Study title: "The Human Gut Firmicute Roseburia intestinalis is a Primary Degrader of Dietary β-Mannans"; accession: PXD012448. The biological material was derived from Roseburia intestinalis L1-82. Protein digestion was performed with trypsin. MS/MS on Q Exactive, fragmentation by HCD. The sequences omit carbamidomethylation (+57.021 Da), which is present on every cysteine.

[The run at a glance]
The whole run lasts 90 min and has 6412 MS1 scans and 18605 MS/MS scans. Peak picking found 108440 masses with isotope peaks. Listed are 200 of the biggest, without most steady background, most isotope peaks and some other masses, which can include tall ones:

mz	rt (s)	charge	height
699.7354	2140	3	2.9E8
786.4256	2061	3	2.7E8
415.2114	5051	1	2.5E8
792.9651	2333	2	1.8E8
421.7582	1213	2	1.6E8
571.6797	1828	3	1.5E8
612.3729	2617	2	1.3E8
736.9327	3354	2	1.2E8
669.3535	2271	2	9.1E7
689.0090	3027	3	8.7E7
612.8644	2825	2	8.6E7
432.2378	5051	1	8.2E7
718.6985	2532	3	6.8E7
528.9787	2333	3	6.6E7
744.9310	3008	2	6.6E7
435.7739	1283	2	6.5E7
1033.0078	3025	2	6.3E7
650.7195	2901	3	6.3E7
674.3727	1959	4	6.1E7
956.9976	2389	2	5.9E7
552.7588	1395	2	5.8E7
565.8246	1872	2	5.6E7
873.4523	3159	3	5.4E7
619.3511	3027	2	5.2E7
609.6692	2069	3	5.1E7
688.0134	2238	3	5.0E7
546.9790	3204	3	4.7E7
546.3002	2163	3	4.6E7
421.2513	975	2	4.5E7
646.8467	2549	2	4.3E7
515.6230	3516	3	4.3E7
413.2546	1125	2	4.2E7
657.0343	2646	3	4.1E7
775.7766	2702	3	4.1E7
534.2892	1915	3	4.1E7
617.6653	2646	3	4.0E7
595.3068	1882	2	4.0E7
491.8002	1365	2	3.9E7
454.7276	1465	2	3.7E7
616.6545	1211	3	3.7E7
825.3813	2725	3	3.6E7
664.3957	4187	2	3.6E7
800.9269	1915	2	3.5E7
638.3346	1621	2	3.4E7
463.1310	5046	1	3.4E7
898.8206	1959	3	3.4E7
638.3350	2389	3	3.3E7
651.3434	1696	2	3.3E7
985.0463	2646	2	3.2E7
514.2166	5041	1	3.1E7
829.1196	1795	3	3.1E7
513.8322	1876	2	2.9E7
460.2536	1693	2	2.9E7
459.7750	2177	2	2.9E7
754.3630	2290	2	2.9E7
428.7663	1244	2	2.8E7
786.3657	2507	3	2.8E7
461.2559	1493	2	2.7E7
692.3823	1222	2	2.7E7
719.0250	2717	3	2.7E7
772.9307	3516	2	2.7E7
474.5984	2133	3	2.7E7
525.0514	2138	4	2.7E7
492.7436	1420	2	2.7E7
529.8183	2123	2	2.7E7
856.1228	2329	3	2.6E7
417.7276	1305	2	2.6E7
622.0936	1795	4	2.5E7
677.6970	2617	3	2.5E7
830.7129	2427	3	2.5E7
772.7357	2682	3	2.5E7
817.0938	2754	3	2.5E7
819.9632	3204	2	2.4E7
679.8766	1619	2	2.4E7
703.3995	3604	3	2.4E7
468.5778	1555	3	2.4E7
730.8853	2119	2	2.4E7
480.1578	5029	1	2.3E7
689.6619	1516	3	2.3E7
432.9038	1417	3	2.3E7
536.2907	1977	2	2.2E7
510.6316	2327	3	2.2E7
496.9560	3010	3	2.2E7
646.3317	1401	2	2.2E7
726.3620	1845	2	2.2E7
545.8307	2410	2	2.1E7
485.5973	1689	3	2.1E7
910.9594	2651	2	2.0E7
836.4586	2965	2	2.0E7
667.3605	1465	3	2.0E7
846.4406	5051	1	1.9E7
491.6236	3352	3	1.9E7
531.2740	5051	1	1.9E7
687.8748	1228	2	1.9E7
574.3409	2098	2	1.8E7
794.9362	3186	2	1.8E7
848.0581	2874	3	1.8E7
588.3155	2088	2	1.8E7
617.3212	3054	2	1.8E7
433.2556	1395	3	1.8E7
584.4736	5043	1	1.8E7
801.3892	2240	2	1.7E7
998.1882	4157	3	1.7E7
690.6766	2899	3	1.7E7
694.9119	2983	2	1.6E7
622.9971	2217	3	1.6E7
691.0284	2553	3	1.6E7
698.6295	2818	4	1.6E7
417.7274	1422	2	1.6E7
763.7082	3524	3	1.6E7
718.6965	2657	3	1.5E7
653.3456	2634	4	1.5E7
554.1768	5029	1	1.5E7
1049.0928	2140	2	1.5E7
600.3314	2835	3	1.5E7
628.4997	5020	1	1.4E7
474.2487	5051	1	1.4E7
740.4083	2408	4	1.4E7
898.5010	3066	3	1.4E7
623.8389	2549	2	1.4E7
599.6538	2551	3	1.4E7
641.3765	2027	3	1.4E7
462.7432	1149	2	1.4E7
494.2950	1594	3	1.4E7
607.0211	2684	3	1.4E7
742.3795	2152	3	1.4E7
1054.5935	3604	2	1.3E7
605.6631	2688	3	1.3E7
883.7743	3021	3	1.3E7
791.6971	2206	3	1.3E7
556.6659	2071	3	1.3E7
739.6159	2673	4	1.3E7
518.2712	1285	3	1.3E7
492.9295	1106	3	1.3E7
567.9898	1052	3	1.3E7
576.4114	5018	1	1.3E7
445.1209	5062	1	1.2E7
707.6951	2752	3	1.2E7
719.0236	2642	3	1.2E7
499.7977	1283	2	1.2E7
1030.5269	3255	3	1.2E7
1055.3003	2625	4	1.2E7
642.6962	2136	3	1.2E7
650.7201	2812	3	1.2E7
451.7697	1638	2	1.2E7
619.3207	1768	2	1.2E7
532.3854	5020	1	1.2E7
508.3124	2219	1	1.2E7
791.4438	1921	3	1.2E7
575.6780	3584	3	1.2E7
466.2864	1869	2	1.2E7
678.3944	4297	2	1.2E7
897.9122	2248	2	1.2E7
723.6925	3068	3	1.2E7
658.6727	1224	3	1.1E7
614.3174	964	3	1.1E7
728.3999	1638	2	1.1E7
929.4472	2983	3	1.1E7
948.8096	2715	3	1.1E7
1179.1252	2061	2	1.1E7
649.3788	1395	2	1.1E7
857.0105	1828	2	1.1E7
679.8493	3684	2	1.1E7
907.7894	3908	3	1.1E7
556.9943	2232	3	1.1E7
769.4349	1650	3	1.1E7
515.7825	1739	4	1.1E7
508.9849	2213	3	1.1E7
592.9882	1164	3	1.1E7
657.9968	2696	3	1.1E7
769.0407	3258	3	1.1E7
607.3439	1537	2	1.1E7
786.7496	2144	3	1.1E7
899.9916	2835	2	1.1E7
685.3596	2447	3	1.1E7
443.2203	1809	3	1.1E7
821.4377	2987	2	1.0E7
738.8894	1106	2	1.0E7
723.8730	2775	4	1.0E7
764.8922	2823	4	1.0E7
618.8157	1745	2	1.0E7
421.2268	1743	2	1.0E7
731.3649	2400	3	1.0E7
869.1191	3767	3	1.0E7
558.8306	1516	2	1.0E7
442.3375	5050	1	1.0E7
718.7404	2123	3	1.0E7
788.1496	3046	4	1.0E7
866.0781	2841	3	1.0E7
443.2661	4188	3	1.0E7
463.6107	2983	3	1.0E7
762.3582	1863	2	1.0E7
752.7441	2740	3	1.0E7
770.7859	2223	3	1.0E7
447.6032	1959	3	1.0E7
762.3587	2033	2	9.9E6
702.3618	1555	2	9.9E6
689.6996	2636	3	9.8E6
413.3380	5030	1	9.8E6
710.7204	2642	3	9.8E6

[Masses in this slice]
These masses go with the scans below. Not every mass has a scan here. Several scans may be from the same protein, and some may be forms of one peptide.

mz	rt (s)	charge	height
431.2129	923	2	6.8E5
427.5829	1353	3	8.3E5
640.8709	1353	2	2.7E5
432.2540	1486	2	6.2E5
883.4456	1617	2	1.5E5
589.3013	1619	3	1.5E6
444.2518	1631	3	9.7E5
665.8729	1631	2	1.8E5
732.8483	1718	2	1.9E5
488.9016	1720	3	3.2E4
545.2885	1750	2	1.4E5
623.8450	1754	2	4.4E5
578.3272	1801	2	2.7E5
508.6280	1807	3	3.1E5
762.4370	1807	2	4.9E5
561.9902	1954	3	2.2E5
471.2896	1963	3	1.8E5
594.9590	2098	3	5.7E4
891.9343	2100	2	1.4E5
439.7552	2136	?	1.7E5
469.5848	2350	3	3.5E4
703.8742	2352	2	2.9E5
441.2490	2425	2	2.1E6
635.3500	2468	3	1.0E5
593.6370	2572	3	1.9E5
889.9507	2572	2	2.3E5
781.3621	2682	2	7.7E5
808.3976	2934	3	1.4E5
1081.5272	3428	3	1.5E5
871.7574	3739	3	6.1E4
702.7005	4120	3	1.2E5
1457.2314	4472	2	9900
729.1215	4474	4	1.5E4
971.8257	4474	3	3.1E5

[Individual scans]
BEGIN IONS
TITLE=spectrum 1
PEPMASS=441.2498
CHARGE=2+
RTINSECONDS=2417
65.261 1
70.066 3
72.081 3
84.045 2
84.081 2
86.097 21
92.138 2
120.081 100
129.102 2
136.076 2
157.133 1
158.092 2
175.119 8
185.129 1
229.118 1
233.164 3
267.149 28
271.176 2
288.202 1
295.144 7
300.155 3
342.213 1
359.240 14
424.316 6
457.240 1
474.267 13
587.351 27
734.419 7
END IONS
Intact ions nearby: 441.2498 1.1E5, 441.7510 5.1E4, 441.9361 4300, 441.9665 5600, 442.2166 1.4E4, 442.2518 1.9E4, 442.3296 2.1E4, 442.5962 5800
Ranked matches: {"FFIDALR": 0.99}
Protein: Beta sliding clamp (dnaN, C7GCK5)
Peak annotations:
y_1 175.119
y_2 288.202
y_3 359.240
y_4 474.267
y_5 587.351
y_6 734.419
b_2 295.144
y_1-17 158.092
y_2-17 271.176
y_3-17 342.213
y_4-17 457.240
a_2 267.149
int AL-28 157.133
int AL 185.129
int ID 229.118
int IDA 300.155
imm L/I 86.097
imm F 120.081

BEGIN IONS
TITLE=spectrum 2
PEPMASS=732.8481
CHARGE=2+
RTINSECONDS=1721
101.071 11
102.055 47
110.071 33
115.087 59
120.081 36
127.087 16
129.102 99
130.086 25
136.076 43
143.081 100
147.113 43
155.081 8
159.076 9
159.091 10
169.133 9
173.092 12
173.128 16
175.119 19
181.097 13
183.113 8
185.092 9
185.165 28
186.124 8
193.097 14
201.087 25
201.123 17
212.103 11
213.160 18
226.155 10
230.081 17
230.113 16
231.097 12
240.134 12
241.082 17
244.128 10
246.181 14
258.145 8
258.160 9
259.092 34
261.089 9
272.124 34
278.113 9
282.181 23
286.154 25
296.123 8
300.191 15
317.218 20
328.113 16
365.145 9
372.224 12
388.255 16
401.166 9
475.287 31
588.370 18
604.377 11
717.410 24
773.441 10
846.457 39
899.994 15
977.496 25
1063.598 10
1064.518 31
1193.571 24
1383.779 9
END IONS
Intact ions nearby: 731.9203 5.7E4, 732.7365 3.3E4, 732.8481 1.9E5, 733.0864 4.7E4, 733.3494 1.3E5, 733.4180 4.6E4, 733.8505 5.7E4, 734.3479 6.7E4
Ranked matches: {"AAEESMEELSAAVK": 0.99}
Protein: Cell division protein FtsZ (ftsZ, C7G7W9)
Peak annotations:
y_1 147.113
y_2 246.181
y_3 317.218
y_4 388.255
y_5 475.287
y_6 588.370
y_7 717.410
y_8 846.457
y_9 977.496
y_10 1064.518
y_11 1193.571
b_2 143.081
b_3 272.124
b_4 401.166
y_1-18 129.102
y_1-17 130.086
y_3-17 300.191
a_2 115.087
a_3 244.128
int SAA-18 212.103
int SAA 230.113
imm E 102.055

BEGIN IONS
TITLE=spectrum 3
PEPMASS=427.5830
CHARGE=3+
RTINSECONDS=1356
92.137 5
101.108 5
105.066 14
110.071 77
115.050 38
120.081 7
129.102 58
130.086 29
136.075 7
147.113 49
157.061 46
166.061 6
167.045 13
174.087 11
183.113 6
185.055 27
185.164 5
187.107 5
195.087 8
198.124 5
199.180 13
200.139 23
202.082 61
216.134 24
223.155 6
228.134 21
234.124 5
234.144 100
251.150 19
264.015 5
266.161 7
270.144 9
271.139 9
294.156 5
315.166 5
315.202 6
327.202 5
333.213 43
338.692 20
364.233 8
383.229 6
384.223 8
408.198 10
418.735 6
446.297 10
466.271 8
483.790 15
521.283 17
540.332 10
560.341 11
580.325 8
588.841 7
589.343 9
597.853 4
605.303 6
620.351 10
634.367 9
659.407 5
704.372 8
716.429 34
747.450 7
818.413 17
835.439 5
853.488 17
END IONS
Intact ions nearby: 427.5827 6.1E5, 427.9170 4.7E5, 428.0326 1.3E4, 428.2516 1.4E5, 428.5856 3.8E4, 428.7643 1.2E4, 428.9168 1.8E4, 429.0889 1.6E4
Ranked matches: {"SNLLHGVNIVSK": 0.99}
Protein: Beta sliding clamp (dnaN, C7GCK5)
Peak annotations:
y_1 147.113
y_2 234.144
y_3 333.213
y_4 446.297
y_5 560.341
y_6 659.407
y_7 716.429
y_8 853.488
y_9^2 483.790
y_10^2 540.332
b_2 202.082
b_3 315.166
b_8 835.439
y_1-18 129.102
y_1-17 130.086
y_2-18 216.134
y_3-18 315.202
y_8-17^2 418.735
y_11-17^2 588.841
b_2-17 185.055
b_6-17 605.303
b_7-17 704.372
b_8-17 818.413
a_2 174.087
int VS 187.107
int HG 195.087
int NL-28 200.139
int LH-28 223.155
int NL 228.134
int LH 251.150
int GVN 271.139
int HGV 294.156
int VNI 327.202
int LLH 364.233
int GVNI 384.223
int HGVN 408.198
imm K 101.108
imm H 110.071
y_11-17^2 isotope 589.343

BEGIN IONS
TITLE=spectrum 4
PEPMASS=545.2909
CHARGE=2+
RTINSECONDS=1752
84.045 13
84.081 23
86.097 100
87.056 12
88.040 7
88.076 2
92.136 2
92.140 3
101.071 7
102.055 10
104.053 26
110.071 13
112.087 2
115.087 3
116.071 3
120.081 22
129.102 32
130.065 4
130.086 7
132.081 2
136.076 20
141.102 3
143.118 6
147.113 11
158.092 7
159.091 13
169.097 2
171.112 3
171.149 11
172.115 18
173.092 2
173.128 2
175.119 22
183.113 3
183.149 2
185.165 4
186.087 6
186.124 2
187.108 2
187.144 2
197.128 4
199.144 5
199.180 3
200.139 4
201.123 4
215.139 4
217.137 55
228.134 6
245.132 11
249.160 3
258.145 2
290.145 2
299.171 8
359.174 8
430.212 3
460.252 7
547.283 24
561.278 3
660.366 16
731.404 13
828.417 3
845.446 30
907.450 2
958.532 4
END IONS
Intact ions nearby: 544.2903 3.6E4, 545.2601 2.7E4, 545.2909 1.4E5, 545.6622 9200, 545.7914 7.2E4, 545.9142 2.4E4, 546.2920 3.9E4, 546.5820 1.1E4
Ranked matches: {"MLNALSGIDR": 0.99}
Protein: Cell division protein FtsZ (ftsZ, C7G7W9)
Peak annotations:
y_1 175.119
y_2 290.145
y_4 460.252
y_5 547.283
y_6 660.366
y_7 731.404
y_8 845.446
y_9 958.532
b_2 245.132
b_3 359.174
b_4 430.212
y_1-17 158.092
y_8-17 828.417
a_2 217.137
int GI-28 143.118
int GI 171.112
int LS-28 173.128
int LS-18 183.113
int NA 186.087
int LN-28 200.139
int LS 201.123
int LN 228.134
int LSG 258.145
int LNA 299.171
imm L/I 86.097
imm N 87.056
imm D 88.040
imm M 104.053
imm R-17 112.087

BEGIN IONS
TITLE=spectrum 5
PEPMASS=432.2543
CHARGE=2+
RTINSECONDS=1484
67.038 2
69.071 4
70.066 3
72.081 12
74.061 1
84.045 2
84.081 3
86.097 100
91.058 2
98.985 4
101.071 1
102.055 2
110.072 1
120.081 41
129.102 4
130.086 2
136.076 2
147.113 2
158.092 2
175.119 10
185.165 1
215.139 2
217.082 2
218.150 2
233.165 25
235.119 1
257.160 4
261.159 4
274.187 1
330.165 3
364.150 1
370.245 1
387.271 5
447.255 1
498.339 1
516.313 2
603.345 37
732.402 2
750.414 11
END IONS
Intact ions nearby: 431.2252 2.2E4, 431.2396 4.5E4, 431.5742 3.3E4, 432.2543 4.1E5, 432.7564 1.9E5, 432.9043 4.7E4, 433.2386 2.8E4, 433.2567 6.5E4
Ranked matches: {"IFSEIVR": 0.99}
Protein: Beta sliding clamp (dnaN, C7GCK5)
Peak annotations:
y_1 175.119
y_2 274.187
y_3 387.271
y_4 516.313
y_5 603.345
y_6 750.414
b_2 261.159
y_1-17 158.092
y_2-17 257.160
y_3-17 370.245
y_6-18 732.402
a_2 233.165
int SE 217.082
int SEI 330.165
int FSE 364.150
imm V 72.081
imm E-18 84.045
imm L/I 86.097
imm E 102.055
imm F 120.081

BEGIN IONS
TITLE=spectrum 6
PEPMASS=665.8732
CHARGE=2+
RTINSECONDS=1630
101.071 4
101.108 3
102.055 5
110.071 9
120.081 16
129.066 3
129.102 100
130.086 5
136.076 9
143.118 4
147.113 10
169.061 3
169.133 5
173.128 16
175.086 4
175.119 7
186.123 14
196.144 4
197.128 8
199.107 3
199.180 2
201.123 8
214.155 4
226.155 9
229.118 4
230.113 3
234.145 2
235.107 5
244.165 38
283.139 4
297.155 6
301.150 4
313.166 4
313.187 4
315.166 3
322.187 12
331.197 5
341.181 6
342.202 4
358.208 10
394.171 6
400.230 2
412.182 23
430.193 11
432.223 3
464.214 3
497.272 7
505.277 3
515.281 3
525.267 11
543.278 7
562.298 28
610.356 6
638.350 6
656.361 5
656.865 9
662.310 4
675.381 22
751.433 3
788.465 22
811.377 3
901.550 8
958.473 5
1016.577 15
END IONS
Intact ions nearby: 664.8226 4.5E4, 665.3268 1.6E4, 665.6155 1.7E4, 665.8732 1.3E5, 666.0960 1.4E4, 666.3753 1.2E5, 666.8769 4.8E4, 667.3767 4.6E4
Ranked matches: {"EGKDILIGFNPK": 0.99}
Protein: Beta sliding clamp (dnaN, C7GCK5)
Peak annotations:
y_1 147.113
y_2 244.165
y_3 358.208
y_4 505.277
y_5 562.298
y_6 675.381
y_7 788.465
y_8 901.550
y_9 1016.577
b_3 315.166
b_4 430.193
b_5 543.278
b_6 656.361
y_1-18 129.102
y_1-17 130.086
y_2-18 226.155
y_3-17 341.181
b_2-18 169.061
b_3-18 297.155
b_4-18 412.182
b_5-18 525.267
b_6-18 638.350
b_7-18 751.433
a_1 102.055
a_5 515.281
precursor-18^2 656.865
int GK 186.123
int DI-28 201.123
int DI 229.118
int GKD 301.150
int DIL 342.202
int IGFN 432.223
imm K 101.108
imm F 120.081

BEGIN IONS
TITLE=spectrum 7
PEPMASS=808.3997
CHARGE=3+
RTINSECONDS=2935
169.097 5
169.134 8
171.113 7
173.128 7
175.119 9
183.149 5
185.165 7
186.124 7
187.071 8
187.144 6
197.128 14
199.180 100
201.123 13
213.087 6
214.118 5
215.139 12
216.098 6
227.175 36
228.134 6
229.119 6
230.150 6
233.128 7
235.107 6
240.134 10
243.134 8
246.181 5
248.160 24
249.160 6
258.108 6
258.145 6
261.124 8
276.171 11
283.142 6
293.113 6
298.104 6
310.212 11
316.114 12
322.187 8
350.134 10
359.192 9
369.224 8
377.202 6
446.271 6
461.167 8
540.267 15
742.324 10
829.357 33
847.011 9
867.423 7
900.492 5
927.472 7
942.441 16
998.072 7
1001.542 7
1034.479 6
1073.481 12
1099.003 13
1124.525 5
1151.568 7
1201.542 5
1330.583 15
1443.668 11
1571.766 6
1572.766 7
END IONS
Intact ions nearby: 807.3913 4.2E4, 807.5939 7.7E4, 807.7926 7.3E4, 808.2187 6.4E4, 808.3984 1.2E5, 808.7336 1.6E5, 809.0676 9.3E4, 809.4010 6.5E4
Ranked matches: {"LIEGEYFKIEQMLSSDYETK": 0.99}
Protein: Beta sliding clamp (dnaN, C7GCK5)
Peak annotations:
y_2 248.160
y_3 377.202
y_4 540.267
y_6 742.324
y_7 829.357
y_8 942.441
y_9 1073.481
y_10 1201.542
y_11 1330.583
y_12 1443.668
y_13 1571.766
y_17^2 1034.479
y_18^2 1099.003
b_2 227.175
y_2-18 230.150
y_3-18 359.192
a_2 199.180
int LS-28 173.128
int EG 187.071
int LS 201.123
int IE-28 215.139
int IE 243.134
int EQ 258.108
int FK 276.171
int EY 293.113
int EGE-18 298.104
int EGE 316.114
int GEY 350.134
y_13 isotope 1572.766

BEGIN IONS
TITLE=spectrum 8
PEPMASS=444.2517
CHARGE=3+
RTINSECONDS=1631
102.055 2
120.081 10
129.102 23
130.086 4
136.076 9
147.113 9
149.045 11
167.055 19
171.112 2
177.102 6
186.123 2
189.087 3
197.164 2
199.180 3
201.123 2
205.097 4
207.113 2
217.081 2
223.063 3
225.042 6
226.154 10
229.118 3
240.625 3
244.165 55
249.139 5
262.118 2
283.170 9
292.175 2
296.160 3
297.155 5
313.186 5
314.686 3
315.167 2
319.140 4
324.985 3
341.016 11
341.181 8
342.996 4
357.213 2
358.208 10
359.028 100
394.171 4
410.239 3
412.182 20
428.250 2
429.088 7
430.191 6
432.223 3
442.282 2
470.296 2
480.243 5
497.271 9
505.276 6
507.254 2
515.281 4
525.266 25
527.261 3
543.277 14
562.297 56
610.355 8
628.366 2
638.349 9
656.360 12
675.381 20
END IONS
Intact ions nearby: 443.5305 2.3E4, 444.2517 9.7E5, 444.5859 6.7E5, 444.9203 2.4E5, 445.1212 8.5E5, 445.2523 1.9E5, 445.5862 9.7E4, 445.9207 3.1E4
Same neutral mass as scan 6, in a different charge state and at about the same time. Recurring here: that scan's b_5, b_6, y_1, y_2, y_3, y_4, y_5 and y_6.
Ranked matches: {"EGKDILIGFNPK": 0.99}
Protein: Beta sliding clamp (dnaN, C7GCK5)
Peak annotations:
y_1 147.113
y_2 244.165
y_3 358.208
y_4 505.276
y_5 562.297
y_6 675.381
b_3 315.167
b_4 430.191
b_5 543.277
b_6 656.360
y_1-18 129.102
y_1-17 130.086
y_2-18 226.154
y_3-17 341.181
b_3-18 297.155
b_4-18 412.182
b_5-18 525.266
b_6-18 638.349
a_1 102.055
a_5 515.281
a_6 628.366
int IG 171.112
int GF-28 177.102
int GK 186.123
int DI-28 201.123
int GF 205.097
int DI 229.118
int FN 262.118
int GFN 319.140
int KDI 357.213
int IGFN 432.223
int KDIL 470.296
imm F 120.081

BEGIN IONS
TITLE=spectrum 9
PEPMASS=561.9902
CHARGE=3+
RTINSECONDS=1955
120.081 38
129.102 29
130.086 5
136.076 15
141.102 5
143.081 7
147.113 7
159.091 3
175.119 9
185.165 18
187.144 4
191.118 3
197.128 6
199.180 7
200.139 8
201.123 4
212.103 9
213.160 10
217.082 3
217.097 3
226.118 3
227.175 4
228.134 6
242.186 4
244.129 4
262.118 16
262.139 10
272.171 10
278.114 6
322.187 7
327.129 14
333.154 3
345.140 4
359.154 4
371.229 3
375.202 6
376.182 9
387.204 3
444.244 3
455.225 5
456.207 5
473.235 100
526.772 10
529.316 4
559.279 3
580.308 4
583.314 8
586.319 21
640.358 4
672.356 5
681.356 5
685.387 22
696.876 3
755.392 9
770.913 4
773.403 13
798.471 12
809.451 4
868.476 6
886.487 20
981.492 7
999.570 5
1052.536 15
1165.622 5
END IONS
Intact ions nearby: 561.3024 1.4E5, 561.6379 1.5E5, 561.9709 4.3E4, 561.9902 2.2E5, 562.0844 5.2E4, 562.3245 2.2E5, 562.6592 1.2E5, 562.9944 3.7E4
Ranked matches: {"LKESVDTLIVIPNDK": 0.99}
Protein: Cell division protein FtsZ (ftsZ, C7G7W9)
Peak annotations:
y_1 147.113
y_2 262.139
y_3 376.182
y_4 473.235
y_5 586.319
y_6 685.387
y_7 798.471
b_2 242.186
b_3 371.229
b_6 672.356
b_7 773.403
b_7^2 387.204
b_8 886.487
b_9 999.570
y_1-18 129.102
y_1-17 130.086
y_2-18 244.129
y_3-17 359.154
y_4-18 455.225
y_4-17 456.207
b_7-18 755.392
b_8-18 868.476
int IV-28 185.165
int LI-28 199.180
int PN 212.103
int IV 213.160
int ES 217.082
int LI 227.175
int PND 327.129
int KESV 444.244

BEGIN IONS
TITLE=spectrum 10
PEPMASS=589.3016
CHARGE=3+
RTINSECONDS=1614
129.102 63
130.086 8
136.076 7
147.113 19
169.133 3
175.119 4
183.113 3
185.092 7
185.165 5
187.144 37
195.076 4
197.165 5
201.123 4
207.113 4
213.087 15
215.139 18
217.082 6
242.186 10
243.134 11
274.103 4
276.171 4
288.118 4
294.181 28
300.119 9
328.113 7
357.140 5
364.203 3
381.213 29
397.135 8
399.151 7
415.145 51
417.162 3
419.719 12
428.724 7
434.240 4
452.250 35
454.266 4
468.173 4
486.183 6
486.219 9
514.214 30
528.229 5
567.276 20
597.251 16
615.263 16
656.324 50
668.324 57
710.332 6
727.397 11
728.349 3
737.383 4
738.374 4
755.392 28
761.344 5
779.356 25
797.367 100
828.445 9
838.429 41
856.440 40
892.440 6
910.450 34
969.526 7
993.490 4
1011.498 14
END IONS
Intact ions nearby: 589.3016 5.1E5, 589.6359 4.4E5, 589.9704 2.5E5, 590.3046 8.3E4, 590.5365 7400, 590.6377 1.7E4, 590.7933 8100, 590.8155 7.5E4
Ranked matches: {"KLPDSDVTIETDASFK": 0.99}
Protein: Beta sliding clamp (dnaN, C7GCK5)
Peak annotations:
y_1 147.113
y_2 294.181
y_3 381.213
y_4 452.250
y_5 567.276
y_6 668.324
y_7 797.367
y_8 910.450
y_9 1011.498
b_2 242.186
b_4 454.266
b_6 656.324
b_7 755.392
b_8 856.440
b_8^2 428.724
b_9 969.526
y_1-18 129.102
y_1-17 130.086
y_2-18 276.171
y_4-18 434.240
y_7-18 779.356
y_8-18 892.440
y_9-18 993.490
b_7-18 737.383
b_8-18 838.429
b_8-18^2 419.719
b_14-17^2 728.349
a_7 727.397
a_8 828.445
int VT-18 183.113
int PD-28 185.092
int TI-28 187.144
int VT 201.123
int PD 213.087
int TI 215.139
int TD 217.082
int IE 243.134
int DAS 274.103
int TDA 288.118
int PDS 300.119
int PDSD 415.145
int DSDV 417.162
int PDSDV 514.214
int PDSDVT 615.263

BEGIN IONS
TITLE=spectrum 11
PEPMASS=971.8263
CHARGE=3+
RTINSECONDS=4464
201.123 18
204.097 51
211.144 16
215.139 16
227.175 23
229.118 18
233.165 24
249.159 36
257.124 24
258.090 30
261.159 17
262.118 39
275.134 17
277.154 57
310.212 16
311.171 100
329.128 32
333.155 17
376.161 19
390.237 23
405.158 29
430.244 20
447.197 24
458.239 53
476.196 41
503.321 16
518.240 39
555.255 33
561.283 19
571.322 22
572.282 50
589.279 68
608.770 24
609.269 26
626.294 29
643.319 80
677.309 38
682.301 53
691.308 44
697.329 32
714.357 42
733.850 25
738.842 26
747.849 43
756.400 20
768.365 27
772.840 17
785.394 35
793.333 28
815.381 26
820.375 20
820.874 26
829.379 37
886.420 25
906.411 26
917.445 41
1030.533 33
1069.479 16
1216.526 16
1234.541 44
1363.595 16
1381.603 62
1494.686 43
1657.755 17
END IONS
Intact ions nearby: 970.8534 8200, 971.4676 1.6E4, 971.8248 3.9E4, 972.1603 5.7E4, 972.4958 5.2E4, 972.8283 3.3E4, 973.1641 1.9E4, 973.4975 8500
Ranked matches: {"APCFIKDDEGTFIYLILPVNFNAAAN": 0.90}
Protein: Beta sliding clamp (dnaN, C7GCK5)
Peak annotations:
y_2 204.097
y_3 275.134
y_9 917.445
y_10 1030.533
b_3 329.128
b_4 476.196
b_5 589.279
b_11 1234.541
b_12 1381.603
b_12^2 691.308
b_13 1494.686
b_13^2 747.849
b_14 1657.755
b_14^2 829.379
y_3-18 257.124
b_7-17 815.381
b_11-18 1216.526
b_11-18^2 608.770
b_12-18 1363.595
b_12-18^2 682.301
b_13-18^2 738.842
b_14-18^2 820.375
b_14-17^2 820.874
a_5 561.283
int LPV 310.212
int PVN 311.171
int FNA 333.155
int NFN 376.161
int IYL 390.237
int PCF 405.158
int NFNA 447.197
int PVNF 458.239
int IYLI 503.321
int PCFI 518.240
int PVNFN 572.282
int PVNFNA 643.319
b_11-18^2 isotope 609.269

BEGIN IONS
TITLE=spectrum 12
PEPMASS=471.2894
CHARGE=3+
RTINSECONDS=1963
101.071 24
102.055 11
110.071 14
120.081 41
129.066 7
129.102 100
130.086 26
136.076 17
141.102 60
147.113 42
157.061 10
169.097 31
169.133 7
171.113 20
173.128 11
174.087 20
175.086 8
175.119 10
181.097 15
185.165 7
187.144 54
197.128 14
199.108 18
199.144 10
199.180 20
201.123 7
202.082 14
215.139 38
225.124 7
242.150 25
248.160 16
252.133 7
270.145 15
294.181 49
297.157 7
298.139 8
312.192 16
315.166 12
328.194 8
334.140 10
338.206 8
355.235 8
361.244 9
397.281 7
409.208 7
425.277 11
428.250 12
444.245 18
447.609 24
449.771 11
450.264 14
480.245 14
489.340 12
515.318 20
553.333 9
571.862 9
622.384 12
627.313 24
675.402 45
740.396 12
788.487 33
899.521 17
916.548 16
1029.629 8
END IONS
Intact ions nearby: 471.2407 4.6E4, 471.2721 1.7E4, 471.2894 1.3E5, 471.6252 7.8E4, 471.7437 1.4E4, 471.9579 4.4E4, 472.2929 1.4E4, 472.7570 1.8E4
Ranked matches: {"APTLIQIGEKLTK": 0.99}
Protein: Cell division protein FtsZ (ftsZ, C7G7W9)
Peak annotations:
y_1 147.113
y_2 248.160
y_3 361.244
y_4 489.340
y_6 675.402
y_6^2 338.206
y_7 788.487
y_8 916.548
y_9 1029.629
y_9^2 515.318
y_10^2 571.862
y_11^2 622.384
y_12^3 447.609
b_2 169.097
b_3 270.145
y_1-18 129.102
y_1-17 130.086
y_8-17 899.521
y_8-18^2 449.771
y_8-17^2 450.264
b_3-18 252.133
a_2 141.102
a_3 242.150
int PTL-18 294.181
int GEK-18 297.157
int PTL 312.192
int GEK 315.166
int LIQ 355.235
int PTLI 425.277
int IGEK 428.250
int PTLIQ 553.333
imm Q 101.071
imm E 102.055

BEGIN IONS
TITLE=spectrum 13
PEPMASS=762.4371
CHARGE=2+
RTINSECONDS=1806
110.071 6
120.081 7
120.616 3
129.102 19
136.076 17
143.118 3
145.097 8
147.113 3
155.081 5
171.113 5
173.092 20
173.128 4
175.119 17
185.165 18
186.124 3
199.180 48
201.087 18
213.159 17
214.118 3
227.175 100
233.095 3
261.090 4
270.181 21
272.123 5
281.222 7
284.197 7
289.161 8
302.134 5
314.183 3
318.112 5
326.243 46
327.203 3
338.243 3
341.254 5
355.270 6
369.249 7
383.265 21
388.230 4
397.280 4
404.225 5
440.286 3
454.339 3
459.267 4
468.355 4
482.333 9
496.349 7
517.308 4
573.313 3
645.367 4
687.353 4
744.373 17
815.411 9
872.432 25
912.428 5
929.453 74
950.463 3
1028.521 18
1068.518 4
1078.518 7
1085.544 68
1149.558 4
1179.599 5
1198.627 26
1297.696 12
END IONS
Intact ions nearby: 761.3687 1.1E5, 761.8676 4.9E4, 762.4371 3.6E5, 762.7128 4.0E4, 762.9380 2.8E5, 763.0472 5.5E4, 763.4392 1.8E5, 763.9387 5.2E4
Ranked matches: {"IIVIGVGGAGNNAVNR": 0.99}
Protein: Cell division protein FtsZ (ftsZ, C7G7W9)
Peak annotations:
y_1 175.119
y_2 289.161
y_3 388.230
y_4 459.267
y_5 573.313
y_6 687.353
y_7 744.373
y_8 815.411
y_9 872.432
y_10 929.453
y_11 1028.521
y_12 1085.544
y_13 1198.627
y_14 1297.696
b_2 227.175
b_3 326.243
b_5 496.349
y_10-17 912.428
y_12-17 1068.518
a_2 199.180
a_5 468.355
int IG-28 143.118
int IG 171.113
int IV-28 185.165
int VN-28 186.124
int IV 213.159
int VN 214.118
int VIG 270.181
int IGVG 327.203
int VIGV 369.249
int IVIG 383.265

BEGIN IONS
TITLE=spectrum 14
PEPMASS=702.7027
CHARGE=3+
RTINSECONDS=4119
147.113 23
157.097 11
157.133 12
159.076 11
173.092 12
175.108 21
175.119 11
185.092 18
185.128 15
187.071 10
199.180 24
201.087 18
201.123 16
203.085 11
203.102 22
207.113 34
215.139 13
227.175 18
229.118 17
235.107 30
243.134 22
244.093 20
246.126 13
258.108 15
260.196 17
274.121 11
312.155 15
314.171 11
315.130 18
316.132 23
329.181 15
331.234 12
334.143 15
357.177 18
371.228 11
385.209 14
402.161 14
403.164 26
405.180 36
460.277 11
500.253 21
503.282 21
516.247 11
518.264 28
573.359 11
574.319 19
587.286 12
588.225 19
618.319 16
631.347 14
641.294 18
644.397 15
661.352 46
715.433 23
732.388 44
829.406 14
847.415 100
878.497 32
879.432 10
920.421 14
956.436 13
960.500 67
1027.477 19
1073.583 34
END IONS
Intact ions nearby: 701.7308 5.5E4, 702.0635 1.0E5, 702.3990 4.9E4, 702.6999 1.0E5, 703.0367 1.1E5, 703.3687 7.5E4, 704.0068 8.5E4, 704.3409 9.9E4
Ranked matches: {"TTMAILECILIDASANEIK": 0.99}
Protein: Beta sliding clamp (dnaN, C7GCK5)
Peak annotations:
y_1 147.113
y_2 260.196
y_4 503.282
y_5 574.319
y_6 661.352
y_7 732.388
y_8 847.415
y_9 960.500
y_10 1073.583
b_2 203.102
b_3 334.143
b_4 405.180
b_5 518.264
b_6 631.347
b_8 920.421
y_3-18 371.228
y_8-18 829.406
b_2-18 185.092
b_3-18 316.132
b_5-18 500.253
a_2 175.108
int AI-28 157.133
int AS 159.076
int AI 185.128
int DA 187.071
int IL-28 199.180
int ID-28 201.123
int MA 203.085
int LE-28 215.139
int IL 227.175
int ID 229.118
int LE 243.134
int NE 244.093
int CI-28 246.126
int CI 274.121
int ANE 315.130
int SANE 402.161
int LEC 403.164
int ILEC 516.247
Further peaks fit a co-eluting peptide: AEGVLVGISSGAALYAAIELAK, 3+, precursor 701.73. Ions: b_2 201.087, b_3 258.108, y_3 331.234, b_4 357.177, y_4 460.277, y_5 573.359, y_6 644.397, y_7 715.433, y_8 878.497

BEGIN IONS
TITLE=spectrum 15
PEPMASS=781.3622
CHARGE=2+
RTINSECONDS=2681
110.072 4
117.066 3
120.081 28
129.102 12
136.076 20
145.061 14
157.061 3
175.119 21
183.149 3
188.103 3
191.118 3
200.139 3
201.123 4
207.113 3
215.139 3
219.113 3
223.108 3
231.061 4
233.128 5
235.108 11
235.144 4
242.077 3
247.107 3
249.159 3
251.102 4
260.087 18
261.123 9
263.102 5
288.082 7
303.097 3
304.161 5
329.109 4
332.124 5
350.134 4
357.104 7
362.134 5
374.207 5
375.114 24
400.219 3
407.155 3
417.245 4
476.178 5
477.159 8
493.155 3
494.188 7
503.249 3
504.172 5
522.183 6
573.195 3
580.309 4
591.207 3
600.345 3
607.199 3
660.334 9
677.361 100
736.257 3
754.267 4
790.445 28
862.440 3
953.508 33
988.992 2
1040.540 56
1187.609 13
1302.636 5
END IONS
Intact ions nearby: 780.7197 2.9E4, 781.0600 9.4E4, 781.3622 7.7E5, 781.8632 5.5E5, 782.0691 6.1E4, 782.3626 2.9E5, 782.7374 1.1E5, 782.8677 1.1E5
Ranked matches: {"SGDDFSYIPYIER": 0.99}
Protein: Beta sliding clamp (dnaN, C7GCK5)
Peak annotations:
y_1 175.119
y_2 304.161
y_3 417.245
y_4 580.309
y_5 677.361
y_6 790.445
y_7 953.508
y_8 1040.540
y_9 1187.609
y_10 1302.636
b_2 145.061
b_3 260.087
b_4 375.114
b_5 522.183
y_3-17 400.219
y_5-17 660.334
b_3-18 242.077
b_4-18 357.104
b_5-18 504.172
b_6-18 591.207
b_7-18 754.267
a_2 117.066
a_5 494.188
int FS-28 207.113
int SY-28 223.108
int DD 231.061
int PY-28 233.128
int FS 235.108
int SY 251.102
int PY 261.123
int DF 263.102
int GDD 288.082
int DFS-18 332.124
int DFS 350.134
int YIP 374.207
int PYIE 503.249
imm F 120.081
imm Y 136.076

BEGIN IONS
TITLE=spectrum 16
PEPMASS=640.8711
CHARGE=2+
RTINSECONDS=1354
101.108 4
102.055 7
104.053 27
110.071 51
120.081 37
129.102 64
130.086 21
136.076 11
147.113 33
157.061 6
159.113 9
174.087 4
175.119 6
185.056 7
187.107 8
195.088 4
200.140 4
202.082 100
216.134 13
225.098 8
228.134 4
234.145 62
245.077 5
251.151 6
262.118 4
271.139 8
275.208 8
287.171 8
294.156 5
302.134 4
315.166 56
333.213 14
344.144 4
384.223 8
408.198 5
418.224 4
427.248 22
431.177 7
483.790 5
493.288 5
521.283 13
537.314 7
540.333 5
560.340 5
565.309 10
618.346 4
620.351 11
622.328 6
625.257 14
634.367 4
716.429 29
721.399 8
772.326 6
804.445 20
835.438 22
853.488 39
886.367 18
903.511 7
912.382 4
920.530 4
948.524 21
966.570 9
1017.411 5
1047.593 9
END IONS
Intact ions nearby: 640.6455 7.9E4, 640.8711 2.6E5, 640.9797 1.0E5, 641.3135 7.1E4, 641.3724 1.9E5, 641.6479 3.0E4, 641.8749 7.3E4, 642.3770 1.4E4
The same neutral mass as scan 3, in a different charge state and at about the same time. The peaks in common include that scan's y_1, y_2, y_3, y_5, y_7, y_8, y_9^2 and y_10^2.
Ranked matches: {"SNLLHGVNIVSK": 0.99}
Protein: Beta sliding clamp (dnaN, C7GCK5)
Peak annotations:
y_1 147.113
y_2 234.145
y_3 333.213
y_5 560.340
y_7 716.429
y_8 853.488
y_8^2 427.248
y_9 966.570
y_9^2 483.790
y_10^2 540.333
b_2 202.082
b_3 315.166
b_5 565.309
b_6 622.328
b_7 721.399
b_8 835.438
b_8^2 418.224
b_9 948.524
b_10 1047.593
y_1-18 129.102
y_1-17 130.086
y_2-18 216.134
b_2-17 185.056
a_2 174.087
a_3 287.171
a_5 537.314
a_9 920.530
int VS-28 159.113
int VS 187.107
int HG 195.088
int NL-28 200.140
int NL 228.134
int LH 251.151
int GVN 271.139
int HGV 294.156
int GVNI 384.223
int HGVN 408.198
imm K 101.108
imm H 110.071
Further peaks fit a co-eluting peptide: HSVEGDFNMVSVDEVKK, 3+, precursor 640.65. Ions: b_2 225.098, y_2 275.208, y_5 618.346, b_6 625.257, b_7 772.326, y_7 804.445, b_8 886.367, y_8 903.511, b_9 1017.411

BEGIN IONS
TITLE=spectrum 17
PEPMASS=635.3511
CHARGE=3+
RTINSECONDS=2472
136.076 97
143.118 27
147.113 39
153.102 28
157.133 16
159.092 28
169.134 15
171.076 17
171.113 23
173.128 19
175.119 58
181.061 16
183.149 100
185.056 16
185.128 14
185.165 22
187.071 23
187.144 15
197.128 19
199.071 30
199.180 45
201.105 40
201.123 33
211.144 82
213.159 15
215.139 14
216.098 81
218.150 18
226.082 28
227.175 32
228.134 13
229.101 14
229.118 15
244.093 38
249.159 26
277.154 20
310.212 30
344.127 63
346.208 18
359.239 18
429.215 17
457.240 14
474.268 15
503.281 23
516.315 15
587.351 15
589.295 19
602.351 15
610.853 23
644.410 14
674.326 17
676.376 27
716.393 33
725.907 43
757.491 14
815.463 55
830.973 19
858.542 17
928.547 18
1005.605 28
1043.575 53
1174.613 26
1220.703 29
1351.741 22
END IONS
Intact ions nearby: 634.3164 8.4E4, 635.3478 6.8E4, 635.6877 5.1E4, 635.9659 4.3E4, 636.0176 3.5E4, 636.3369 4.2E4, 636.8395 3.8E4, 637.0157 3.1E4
Ranked matches: {"NEPIVMSQFTLKEVIR": 0.99}
Protein: Beta sliding clamp (dnaN, C7GCK5)
Peak annotations:
y_1 175.119
y_4 516.315
y_5 644.410
y_6 757.491
y_7 858.542
y_8 1005.605
y_10 1220.703
y_10^2 610.853
y_11 1351.741
y_11^2 676.376
y_12^2 725.907
y_14^2 830.973
b_2 244.093
b_2-18 226.082
a_2 216.098
int PIV 310.212

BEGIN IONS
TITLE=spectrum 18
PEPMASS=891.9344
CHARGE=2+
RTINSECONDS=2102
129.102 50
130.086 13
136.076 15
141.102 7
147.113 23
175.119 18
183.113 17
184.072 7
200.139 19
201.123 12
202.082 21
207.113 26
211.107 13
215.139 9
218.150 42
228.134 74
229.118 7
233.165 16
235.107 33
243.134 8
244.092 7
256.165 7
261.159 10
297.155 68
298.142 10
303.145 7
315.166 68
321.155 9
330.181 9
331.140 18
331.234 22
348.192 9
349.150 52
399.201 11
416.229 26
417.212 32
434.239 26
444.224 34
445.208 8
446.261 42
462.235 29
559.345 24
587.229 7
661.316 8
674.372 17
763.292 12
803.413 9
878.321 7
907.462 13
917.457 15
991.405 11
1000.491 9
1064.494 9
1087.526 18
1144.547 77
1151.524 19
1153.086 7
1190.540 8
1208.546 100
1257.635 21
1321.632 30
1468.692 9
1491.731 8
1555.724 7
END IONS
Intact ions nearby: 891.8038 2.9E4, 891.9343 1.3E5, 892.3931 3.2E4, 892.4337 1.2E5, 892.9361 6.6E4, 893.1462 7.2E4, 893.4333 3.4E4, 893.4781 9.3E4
Ranked matches: {"INSFIGSM[Oxidation]NEDIDIAK": 0.99}
Protein: Beta sliding clamp (dnaN, C7GCK5)
Peak annotations:
y_1 147.113
y_2 218.150
y_3 331.234
y_4 446.261
y_5 559.345
y_6 674.372
y_7 803.413
y_8 917.457
y_9 1064.494
y_10 1151.524
y_11 1208.546
y_12 1321.632
y_12^2 661.316
y_13 1468.692
y_14 1555.724
b_2 228.134
b_3 315.166
b_4 462.235
y_1-18 129.102
y_1-17 130.086
y_2-17 201.123
y_9-64 1000.491
y_10-64 1087.526
y_11-64 1144.547
y_11-18 1190.540
y_12-64 1257.635
y_14-64 1491.731
b_2-17 211.107
b_3-18 297.155
b_3-17 298.142
b_4-18 444.224
b_4-17 445.208
a_2 200.139
a_4 434.239
int NS-18 184.072
int NS 202.082
int SF-28 207.113
int DI 229.118
int FI-28 233.165
int SF 235.107
int NE 244.092
int FI 261.159
int SFI-18 330.181
int NSF-18 331.140
int SFI 348.192
int NSF 349.150

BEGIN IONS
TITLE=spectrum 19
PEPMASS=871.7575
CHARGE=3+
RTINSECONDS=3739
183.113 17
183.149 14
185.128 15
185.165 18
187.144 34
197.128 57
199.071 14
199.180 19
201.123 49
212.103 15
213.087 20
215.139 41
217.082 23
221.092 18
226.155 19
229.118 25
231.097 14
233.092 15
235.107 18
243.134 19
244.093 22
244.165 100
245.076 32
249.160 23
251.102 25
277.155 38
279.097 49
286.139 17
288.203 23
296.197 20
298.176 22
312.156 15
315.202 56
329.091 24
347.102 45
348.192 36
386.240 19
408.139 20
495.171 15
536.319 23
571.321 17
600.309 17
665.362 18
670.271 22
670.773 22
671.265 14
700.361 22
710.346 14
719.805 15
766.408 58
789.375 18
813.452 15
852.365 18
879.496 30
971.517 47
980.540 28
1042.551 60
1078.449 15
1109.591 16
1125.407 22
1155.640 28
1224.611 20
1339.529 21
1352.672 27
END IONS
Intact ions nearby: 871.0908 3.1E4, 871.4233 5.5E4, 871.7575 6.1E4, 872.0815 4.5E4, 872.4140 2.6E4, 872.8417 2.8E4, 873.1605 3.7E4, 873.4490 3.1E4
Ranked matches: {"YDESMTDEATITVIATGLENAAAPK picked at isotope +2": 0.99}
Protein: Cell division protein FtsZ (ftsZ, C7G7W9)
Peak annotations:
y_2 244.165
y_3 315.202
y_4 386.240
y_6 571.321
y_7 700.361
y_8 813.452
y_10 971.517
y_11 1042.551
y_12 1155.640
b_2 279.097
b_3 408.139
b_4 495.171
y_2-18 226.155
y_3-17 298.176
b_10-18 1125.407
b_12-18 1339.529
a_2 251.102

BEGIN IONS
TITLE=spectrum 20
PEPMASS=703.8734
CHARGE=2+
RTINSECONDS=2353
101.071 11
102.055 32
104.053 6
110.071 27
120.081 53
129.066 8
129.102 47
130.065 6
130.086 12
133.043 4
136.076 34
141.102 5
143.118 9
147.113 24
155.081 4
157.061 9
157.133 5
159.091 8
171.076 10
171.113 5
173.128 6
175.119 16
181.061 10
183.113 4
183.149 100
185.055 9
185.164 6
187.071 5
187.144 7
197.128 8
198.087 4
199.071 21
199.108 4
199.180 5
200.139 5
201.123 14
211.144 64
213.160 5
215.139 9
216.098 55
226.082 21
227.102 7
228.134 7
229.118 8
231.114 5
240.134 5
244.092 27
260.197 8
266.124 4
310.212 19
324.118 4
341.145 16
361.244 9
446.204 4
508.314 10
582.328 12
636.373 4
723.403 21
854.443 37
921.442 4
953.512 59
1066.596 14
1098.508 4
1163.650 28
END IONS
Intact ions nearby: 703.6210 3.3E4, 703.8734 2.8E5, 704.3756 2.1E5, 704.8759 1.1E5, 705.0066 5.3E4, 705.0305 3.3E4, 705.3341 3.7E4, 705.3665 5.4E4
Against scan 17, the neutral mass is about 497.30 Da lighter. Recurring here: that scan's b_2. Shifted by that mass: that scan's y_5 to 147.113 (y_1 here), y_6 to 260.197 (y_2 here), y_7 to 361.244 (y_3 here), y_8 to 508.314 (y_4 here), y_10 to 723.403 (y_6 here).
Ranked matches: {"NEPIVMSQFTLK": 0.99}
Protein: Beta sliding clamp (dnaN, C7GCK5)
Peak annotations:
y_1 147.113
y_2 260.197
y_3 361.244
y_4 508.314
y_5 636.373
y_6 723.403
y_7 854.443
y_8 953.512
y_9 1066.596
y_10 1163.650
y_10^2 582.328
b_2 244.092
b_3 341.145
y_1-18 129.102
y_1-17 130.086
b_2-18 226.082
b_3-17 324.118
a_2 216.098
int PI-28 183.149
int IV-28 185.164
int TL-28 187.144
int TL-18 197.128
int EP-28 199.108
int PI 211.144
int IV 213.160
int TL 215.139
int EP 227.102
int PIV 310.212
int VMSQ 446.204
imm Q 101.071
imm E 102.055
imm M 104.053
imm F 120.081

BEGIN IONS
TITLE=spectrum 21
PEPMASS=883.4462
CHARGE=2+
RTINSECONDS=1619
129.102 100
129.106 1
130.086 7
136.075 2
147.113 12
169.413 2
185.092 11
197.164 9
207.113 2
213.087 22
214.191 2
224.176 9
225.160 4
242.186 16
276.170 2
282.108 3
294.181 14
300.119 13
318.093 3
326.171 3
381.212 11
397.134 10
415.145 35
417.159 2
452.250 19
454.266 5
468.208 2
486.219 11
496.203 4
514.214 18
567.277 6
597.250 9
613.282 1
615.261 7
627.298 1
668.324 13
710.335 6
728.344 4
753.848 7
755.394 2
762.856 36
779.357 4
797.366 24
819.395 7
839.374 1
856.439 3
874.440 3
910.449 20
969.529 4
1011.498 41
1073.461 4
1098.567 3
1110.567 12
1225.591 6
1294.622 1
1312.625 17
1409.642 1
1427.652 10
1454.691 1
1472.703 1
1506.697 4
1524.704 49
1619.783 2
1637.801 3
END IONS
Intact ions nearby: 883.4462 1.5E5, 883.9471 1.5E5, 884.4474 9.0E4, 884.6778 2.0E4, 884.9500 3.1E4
Same neutral mass as scan 10, at another charge and at about the same time. The peaks in common include that scan's y_2, y_3, y_4, y_5, y_6, y_7, y_8 and y_9.
Ranked matches: {"KLPDSDVTIETDASFK": 0.99}
Protein: Beta sliding clamp (dnaN, C7GCK5)
Peak annotations:
y_1 147.113
y_2 294.181
y_3 381.212
y_4 452.250
y_5 567.277
y_6 668.324
y_7 797.366
y_8 910.449
y_9 1011.498
y_10 1110.567
y_11 1225.591
y_12 1312.625
y_13 1427.652
y_14 1524.704
y_14^2 762.856
y_15 1637.801
y_15^2 819.395
b_2 242.186
b_4 454.266
b_7 755.394
b_8 856.439
b_9 969.529
b_10 1098.567
b_14 1472.703
b_15 1619.783
y_1-18 129.102
y_1-17 130.086
y_2-18 276.170
y_7-18 779.357
y_12-18 1294.622
y_13-18 1409.642
y_14-18 1506.697
y_14-18^2 753.848
b_2-18 224.176
b_2-17 225.160
b_14-18 1454.691
b_14-17^2 728.344
a_2 214.191
precursor-18^2 874.440
int PD-28 185.092
int PD 213.087
int PDS-18 282.108
int PDS 300.119
int DSD 318.093
int LPD 326.171
int PDSD 415.145
int DSDV 417.159
int PDSDV 514.214
int PDSDVT 615.261

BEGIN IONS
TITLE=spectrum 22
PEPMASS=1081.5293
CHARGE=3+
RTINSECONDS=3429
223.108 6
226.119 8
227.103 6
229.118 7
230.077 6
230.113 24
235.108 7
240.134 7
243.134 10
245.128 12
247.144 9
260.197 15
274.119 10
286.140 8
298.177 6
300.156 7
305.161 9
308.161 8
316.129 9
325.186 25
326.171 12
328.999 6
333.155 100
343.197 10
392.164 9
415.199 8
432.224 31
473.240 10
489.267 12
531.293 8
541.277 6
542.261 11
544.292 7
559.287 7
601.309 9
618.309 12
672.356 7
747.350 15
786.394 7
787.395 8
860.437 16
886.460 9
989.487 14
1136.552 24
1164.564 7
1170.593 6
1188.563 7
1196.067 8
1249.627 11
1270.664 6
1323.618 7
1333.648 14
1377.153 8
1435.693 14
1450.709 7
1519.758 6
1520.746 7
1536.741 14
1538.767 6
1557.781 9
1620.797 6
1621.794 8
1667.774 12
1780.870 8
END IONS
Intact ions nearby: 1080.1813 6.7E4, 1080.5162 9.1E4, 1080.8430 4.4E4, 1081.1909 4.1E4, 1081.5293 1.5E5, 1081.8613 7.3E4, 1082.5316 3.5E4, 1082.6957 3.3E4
Ranked matches: {"QTIFSIADNDNNKLMTGELFEIEENDLK picked at isotope +1": 0.45, "QTIFSIADNDN[Deamidated]NKLMTGELFEIEENDLK": 0.15, "QTIFSIADN[Deamidated]DNNKLMTGELFEIEENDLK": 0.15, "QTIFSIADNDNN[Deamidated]KLMTGELFEIEENDLK": 0.15}
Deamidation and a 13C precursor both add about 1 Da.
Protein: Beta sliding clamp (dnaN, C7GCK5)
Peak annotations, taking the likeliest candidate:
y_2 260.197
y_4 489.267
y_5 618.309
y_6 747.350
y_7 860.437
y_8 989.487
y_9 1136.552
y_10 1249.627
y_12 1435.693
y_13 1536.741
y_14 1667.774
y_15 1780.870
b_2 230.113
b_3 343.197
b_24^2 1377.153
b_3-18 325.186
b_3-17 326.171
b_4-17 473.240
b_5-18 559.287
int IAD 300.156

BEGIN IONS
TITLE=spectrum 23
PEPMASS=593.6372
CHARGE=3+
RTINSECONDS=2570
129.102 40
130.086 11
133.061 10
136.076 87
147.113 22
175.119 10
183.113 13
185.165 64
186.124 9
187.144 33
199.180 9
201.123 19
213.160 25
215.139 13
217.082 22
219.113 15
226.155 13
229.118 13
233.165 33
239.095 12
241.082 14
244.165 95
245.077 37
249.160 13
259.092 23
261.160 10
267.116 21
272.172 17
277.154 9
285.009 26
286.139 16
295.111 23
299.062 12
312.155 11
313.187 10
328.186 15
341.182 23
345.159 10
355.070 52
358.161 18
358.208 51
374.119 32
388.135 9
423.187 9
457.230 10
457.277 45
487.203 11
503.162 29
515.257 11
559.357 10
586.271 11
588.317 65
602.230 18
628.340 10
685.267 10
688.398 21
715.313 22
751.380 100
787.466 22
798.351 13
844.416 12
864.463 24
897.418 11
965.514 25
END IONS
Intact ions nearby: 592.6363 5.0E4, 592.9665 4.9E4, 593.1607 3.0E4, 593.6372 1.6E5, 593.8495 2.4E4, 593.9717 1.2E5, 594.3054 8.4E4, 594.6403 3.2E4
Ranked matches: {"VIDEEEVTLYMVNPK": 0.99}
Protein: Beta sliding clamp (dnaN, C7GCK5)
Peak annotations:
y_1 147.113
y_2 244.165
y_3 358.208
y_4 457.277
y_5 588.317
y_6 751.380
y_7 864.463
y_8 965.514
b_2 213.160
b_3 328.186
b_4 457.230
b_5 586.271
b_6 715.313
y_1-18 129.102
y_1-17 130.086
y_2-18 226.155
y_3-17 341.182
b_8-18 897.418
a_2 185.165
int VT-18 183.113
int TL-28 187.144
int VT 201.123
int TL 215.139
int DE-28 217.082
int ID 229.118
int EE-18 241.082
int DE 245.077
int LY-28 249.160
int EE 259.092
int YM-28 267.116
int LY 277.154
int YM 295.111
int MVN 345.159
int IDE 358.161
int DEE 374.119
int EEE 388.135
int IDEE 487.203
int DEEE 503.162
imm Y 136.076

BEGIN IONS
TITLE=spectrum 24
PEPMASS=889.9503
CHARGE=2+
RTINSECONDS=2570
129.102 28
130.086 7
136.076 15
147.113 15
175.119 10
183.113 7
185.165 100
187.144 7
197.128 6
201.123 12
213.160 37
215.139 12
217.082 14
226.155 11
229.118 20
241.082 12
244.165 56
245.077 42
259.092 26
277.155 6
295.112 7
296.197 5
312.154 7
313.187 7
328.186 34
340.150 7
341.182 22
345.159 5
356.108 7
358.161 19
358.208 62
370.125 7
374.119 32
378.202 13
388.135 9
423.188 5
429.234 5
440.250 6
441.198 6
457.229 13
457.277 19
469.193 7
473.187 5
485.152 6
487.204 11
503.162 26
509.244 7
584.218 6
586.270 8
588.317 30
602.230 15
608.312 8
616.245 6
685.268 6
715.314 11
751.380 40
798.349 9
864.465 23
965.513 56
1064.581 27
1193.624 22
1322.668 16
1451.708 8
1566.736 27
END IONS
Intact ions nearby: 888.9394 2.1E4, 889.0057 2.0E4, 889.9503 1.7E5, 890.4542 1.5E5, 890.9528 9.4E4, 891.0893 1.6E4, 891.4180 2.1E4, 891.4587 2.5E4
Same neutral mass as scan 23, in a different charge state and at about the same time. The peaks in common include that scan's y_1, y_2, y_3, y_4, y_5, y_6, y_7 and y_8.
Ranked matches: {"VIDEEEVTLYMVNPK": 0.99}
Protein: Beta sliding clamp (dnaN, C7GCK5)
Peak annotations:
y_1 147.113
y_2 244.165
y_3 358.208
y_4 457.277
y_5 588.317
y_6 751.380
y_7 864.465
y_8 965.513
y_9 1064.581
y_10 1193.624
y_11 1322.668
y_12 1451.708
y_13 1566.736
b_2 213.160
b_3 328.186
b_4 457.229
b_5 586.270
b_6 715.314
y_1-18 129.102
y_1-17 130.086
y_2-18 226.155
y_3-17 341.182
y_4-17 440.250
a_2 185.165
a_4 429.234
int VT-18 183.113
int TL-28 187.144
int TL-18 197.128
int VT 201.123
int TL 215.139
int DE-28 217.082
int ID 229.118
int EE-18 241.082
int DE 245.077
int EE 259.092
int LY 277.155
int YM 295.112
int IDE-18 340.150
int MVN 345.159
int DEE-18 356.108
int IDE 358.161
int EEE-18 370.125
int DEE 374.119
int TLY 378.202
int EEE 388.135
int IDEE 487.204
int DEEE 503.162
int TLYM 509.244
imm Y 136.076

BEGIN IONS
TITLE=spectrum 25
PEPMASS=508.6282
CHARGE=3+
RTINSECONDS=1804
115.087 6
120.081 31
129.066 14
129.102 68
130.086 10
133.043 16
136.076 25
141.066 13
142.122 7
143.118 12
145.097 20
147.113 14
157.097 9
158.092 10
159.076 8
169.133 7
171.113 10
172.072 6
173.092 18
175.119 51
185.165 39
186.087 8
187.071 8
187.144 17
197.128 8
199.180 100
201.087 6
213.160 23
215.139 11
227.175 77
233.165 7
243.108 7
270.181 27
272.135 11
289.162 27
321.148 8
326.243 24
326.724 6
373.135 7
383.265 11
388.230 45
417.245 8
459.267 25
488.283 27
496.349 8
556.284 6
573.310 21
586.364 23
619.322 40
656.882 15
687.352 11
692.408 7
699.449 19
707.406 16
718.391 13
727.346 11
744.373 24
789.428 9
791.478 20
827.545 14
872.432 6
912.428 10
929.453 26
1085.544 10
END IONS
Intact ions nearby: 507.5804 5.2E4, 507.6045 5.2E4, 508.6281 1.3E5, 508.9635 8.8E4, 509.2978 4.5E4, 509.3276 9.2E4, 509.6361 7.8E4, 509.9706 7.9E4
Same neutral mass as scan 13, at another charge and at about the same time. Shared peaks include that scan's y_3, y_4, y_5, y_6, y_7, y_9, y_10 and y_12.
Ranked matches: {"IIVIGVGGAGNNAVNR": 0.99}
Protein: Cell division protein FtsZ (ftsZ, C7G7W9)
Peak annotations:
y_1 175.119
y_2 289.162
y_3 388.230
y_4 459.267
y_5 573.310
y_6 687.352
y_7 744.373
y_9 872.432
y_10 929.453
y_12 1085.544
b_2 227.175
b_3 326.243
b_5 496.349
y_1-17 158.092
y_2-17 272.135
y_5-17 556.284
y_7-17 727.346
y_10-17 912.428
a_2 199.180
int GA 129.066
int GV-28 129.102
int IG-28 143.118
int GV 157.097
int IG 171.113
int GN 172.072
int IV-28 185.165
int NA 186.087
int IV 213.160
int AGN 243.108
int VIG 270.181
int IVIG 383.265

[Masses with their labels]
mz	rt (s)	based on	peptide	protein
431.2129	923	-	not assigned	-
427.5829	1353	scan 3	SNLLHGVNIVSK	dnaN
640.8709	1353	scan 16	SNLLHGVNIVSK	dnaN
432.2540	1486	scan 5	IFSEIVR	dnaN
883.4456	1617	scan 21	KLPDSDVTIETDASFK	dnaN
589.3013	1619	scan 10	KLPDSDVTIETDASFK	dnaN
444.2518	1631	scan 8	EGKDILIGFNPK	dnaN
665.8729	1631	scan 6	EGKDILIGFNPK	dnaN
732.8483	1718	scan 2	AAEESMEELSAAVK	ftsZ
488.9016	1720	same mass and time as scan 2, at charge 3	AAEESMEELSAAVK	ftsZ
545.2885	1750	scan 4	MLNALSGIDR	ftsZ
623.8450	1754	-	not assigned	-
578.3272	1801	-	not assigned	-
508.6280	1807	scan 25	IIVIGVGGAGNNAVNR	ftsZ
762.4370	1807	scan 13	IIVIGVGGAGNNAVNR	ftsZ
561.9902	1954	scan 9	LKESVDTLIVIPNDK	ftsZ
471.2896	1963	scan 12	APTLIQIGEKLTK	ftsZ
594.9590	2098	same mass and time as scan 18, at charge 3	INSFIGSM[Oxidation]NEDIDIAK	dnaN
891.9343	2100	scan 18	INSFIGSM[Oxidation]NEDIDIAK	dnaN
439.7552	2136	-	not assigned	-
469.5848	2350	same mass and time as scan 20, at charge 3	NEPIVMSQFTLK	dnaN
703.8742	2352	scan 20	NEPIVMSQFTLK	dnaN
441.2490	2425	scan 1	FFIDALR	dnaN
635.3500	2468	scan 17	NEPIVMSQFTLKEVIR	dnaN
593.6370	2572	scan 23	VIDEEEVTLYMVNPK	dnaN
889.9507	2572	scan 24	VIDEEEVTLYMVNPK	dnaN
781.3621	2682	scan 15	SGDDFSYIPYIER	dnaN
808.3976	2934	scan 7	LIEGEYFKIEQMLSSDYETK	dnaN
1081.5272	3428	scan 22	QTIFSIADNDNNKLMTGELFEIEENDLK picked at isotope +1 (uncertain)	dnaN
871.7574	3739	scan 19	YDESMTDEATITVIATGLENAAAPK picked at isotope +2	ftsZ
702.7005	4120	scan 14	TTMAILECILIDASANEIK	dnaN
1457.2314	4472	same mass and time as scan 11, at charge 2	APCFIKDDEGTFIYLILPVNFNAAAN	dnaN
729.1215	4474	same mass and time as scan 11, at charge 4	APCFIKDDEGTFIYLILPVNFNAAAN	dnaN
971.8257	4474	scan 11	APCFIKDDEGTFIYLILPVNFNAAAN	dnaN

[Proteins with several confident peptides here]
- Scans 1, 3, 5, 6, 7, 8, 10, 11, 14, 15, 16, 17, 18, 20, 21, 22, 23 and 24: 14 peptides of Beta sliding clamp (dnaN, C7GCK5). These scans cover residues 26-37, 43-61, 91-113, 129-185, 254-273 and 313-388 of its 388 residues.
- Scans 2, 4, 9, 12, 13, 19 and 25: 6 peptides of Cell division protein FtsZ (ftsZ, C7G7W9). These scans cover residues 15-30, 56-68, 82-95, 145-169 and 297-321 of its 398 residues.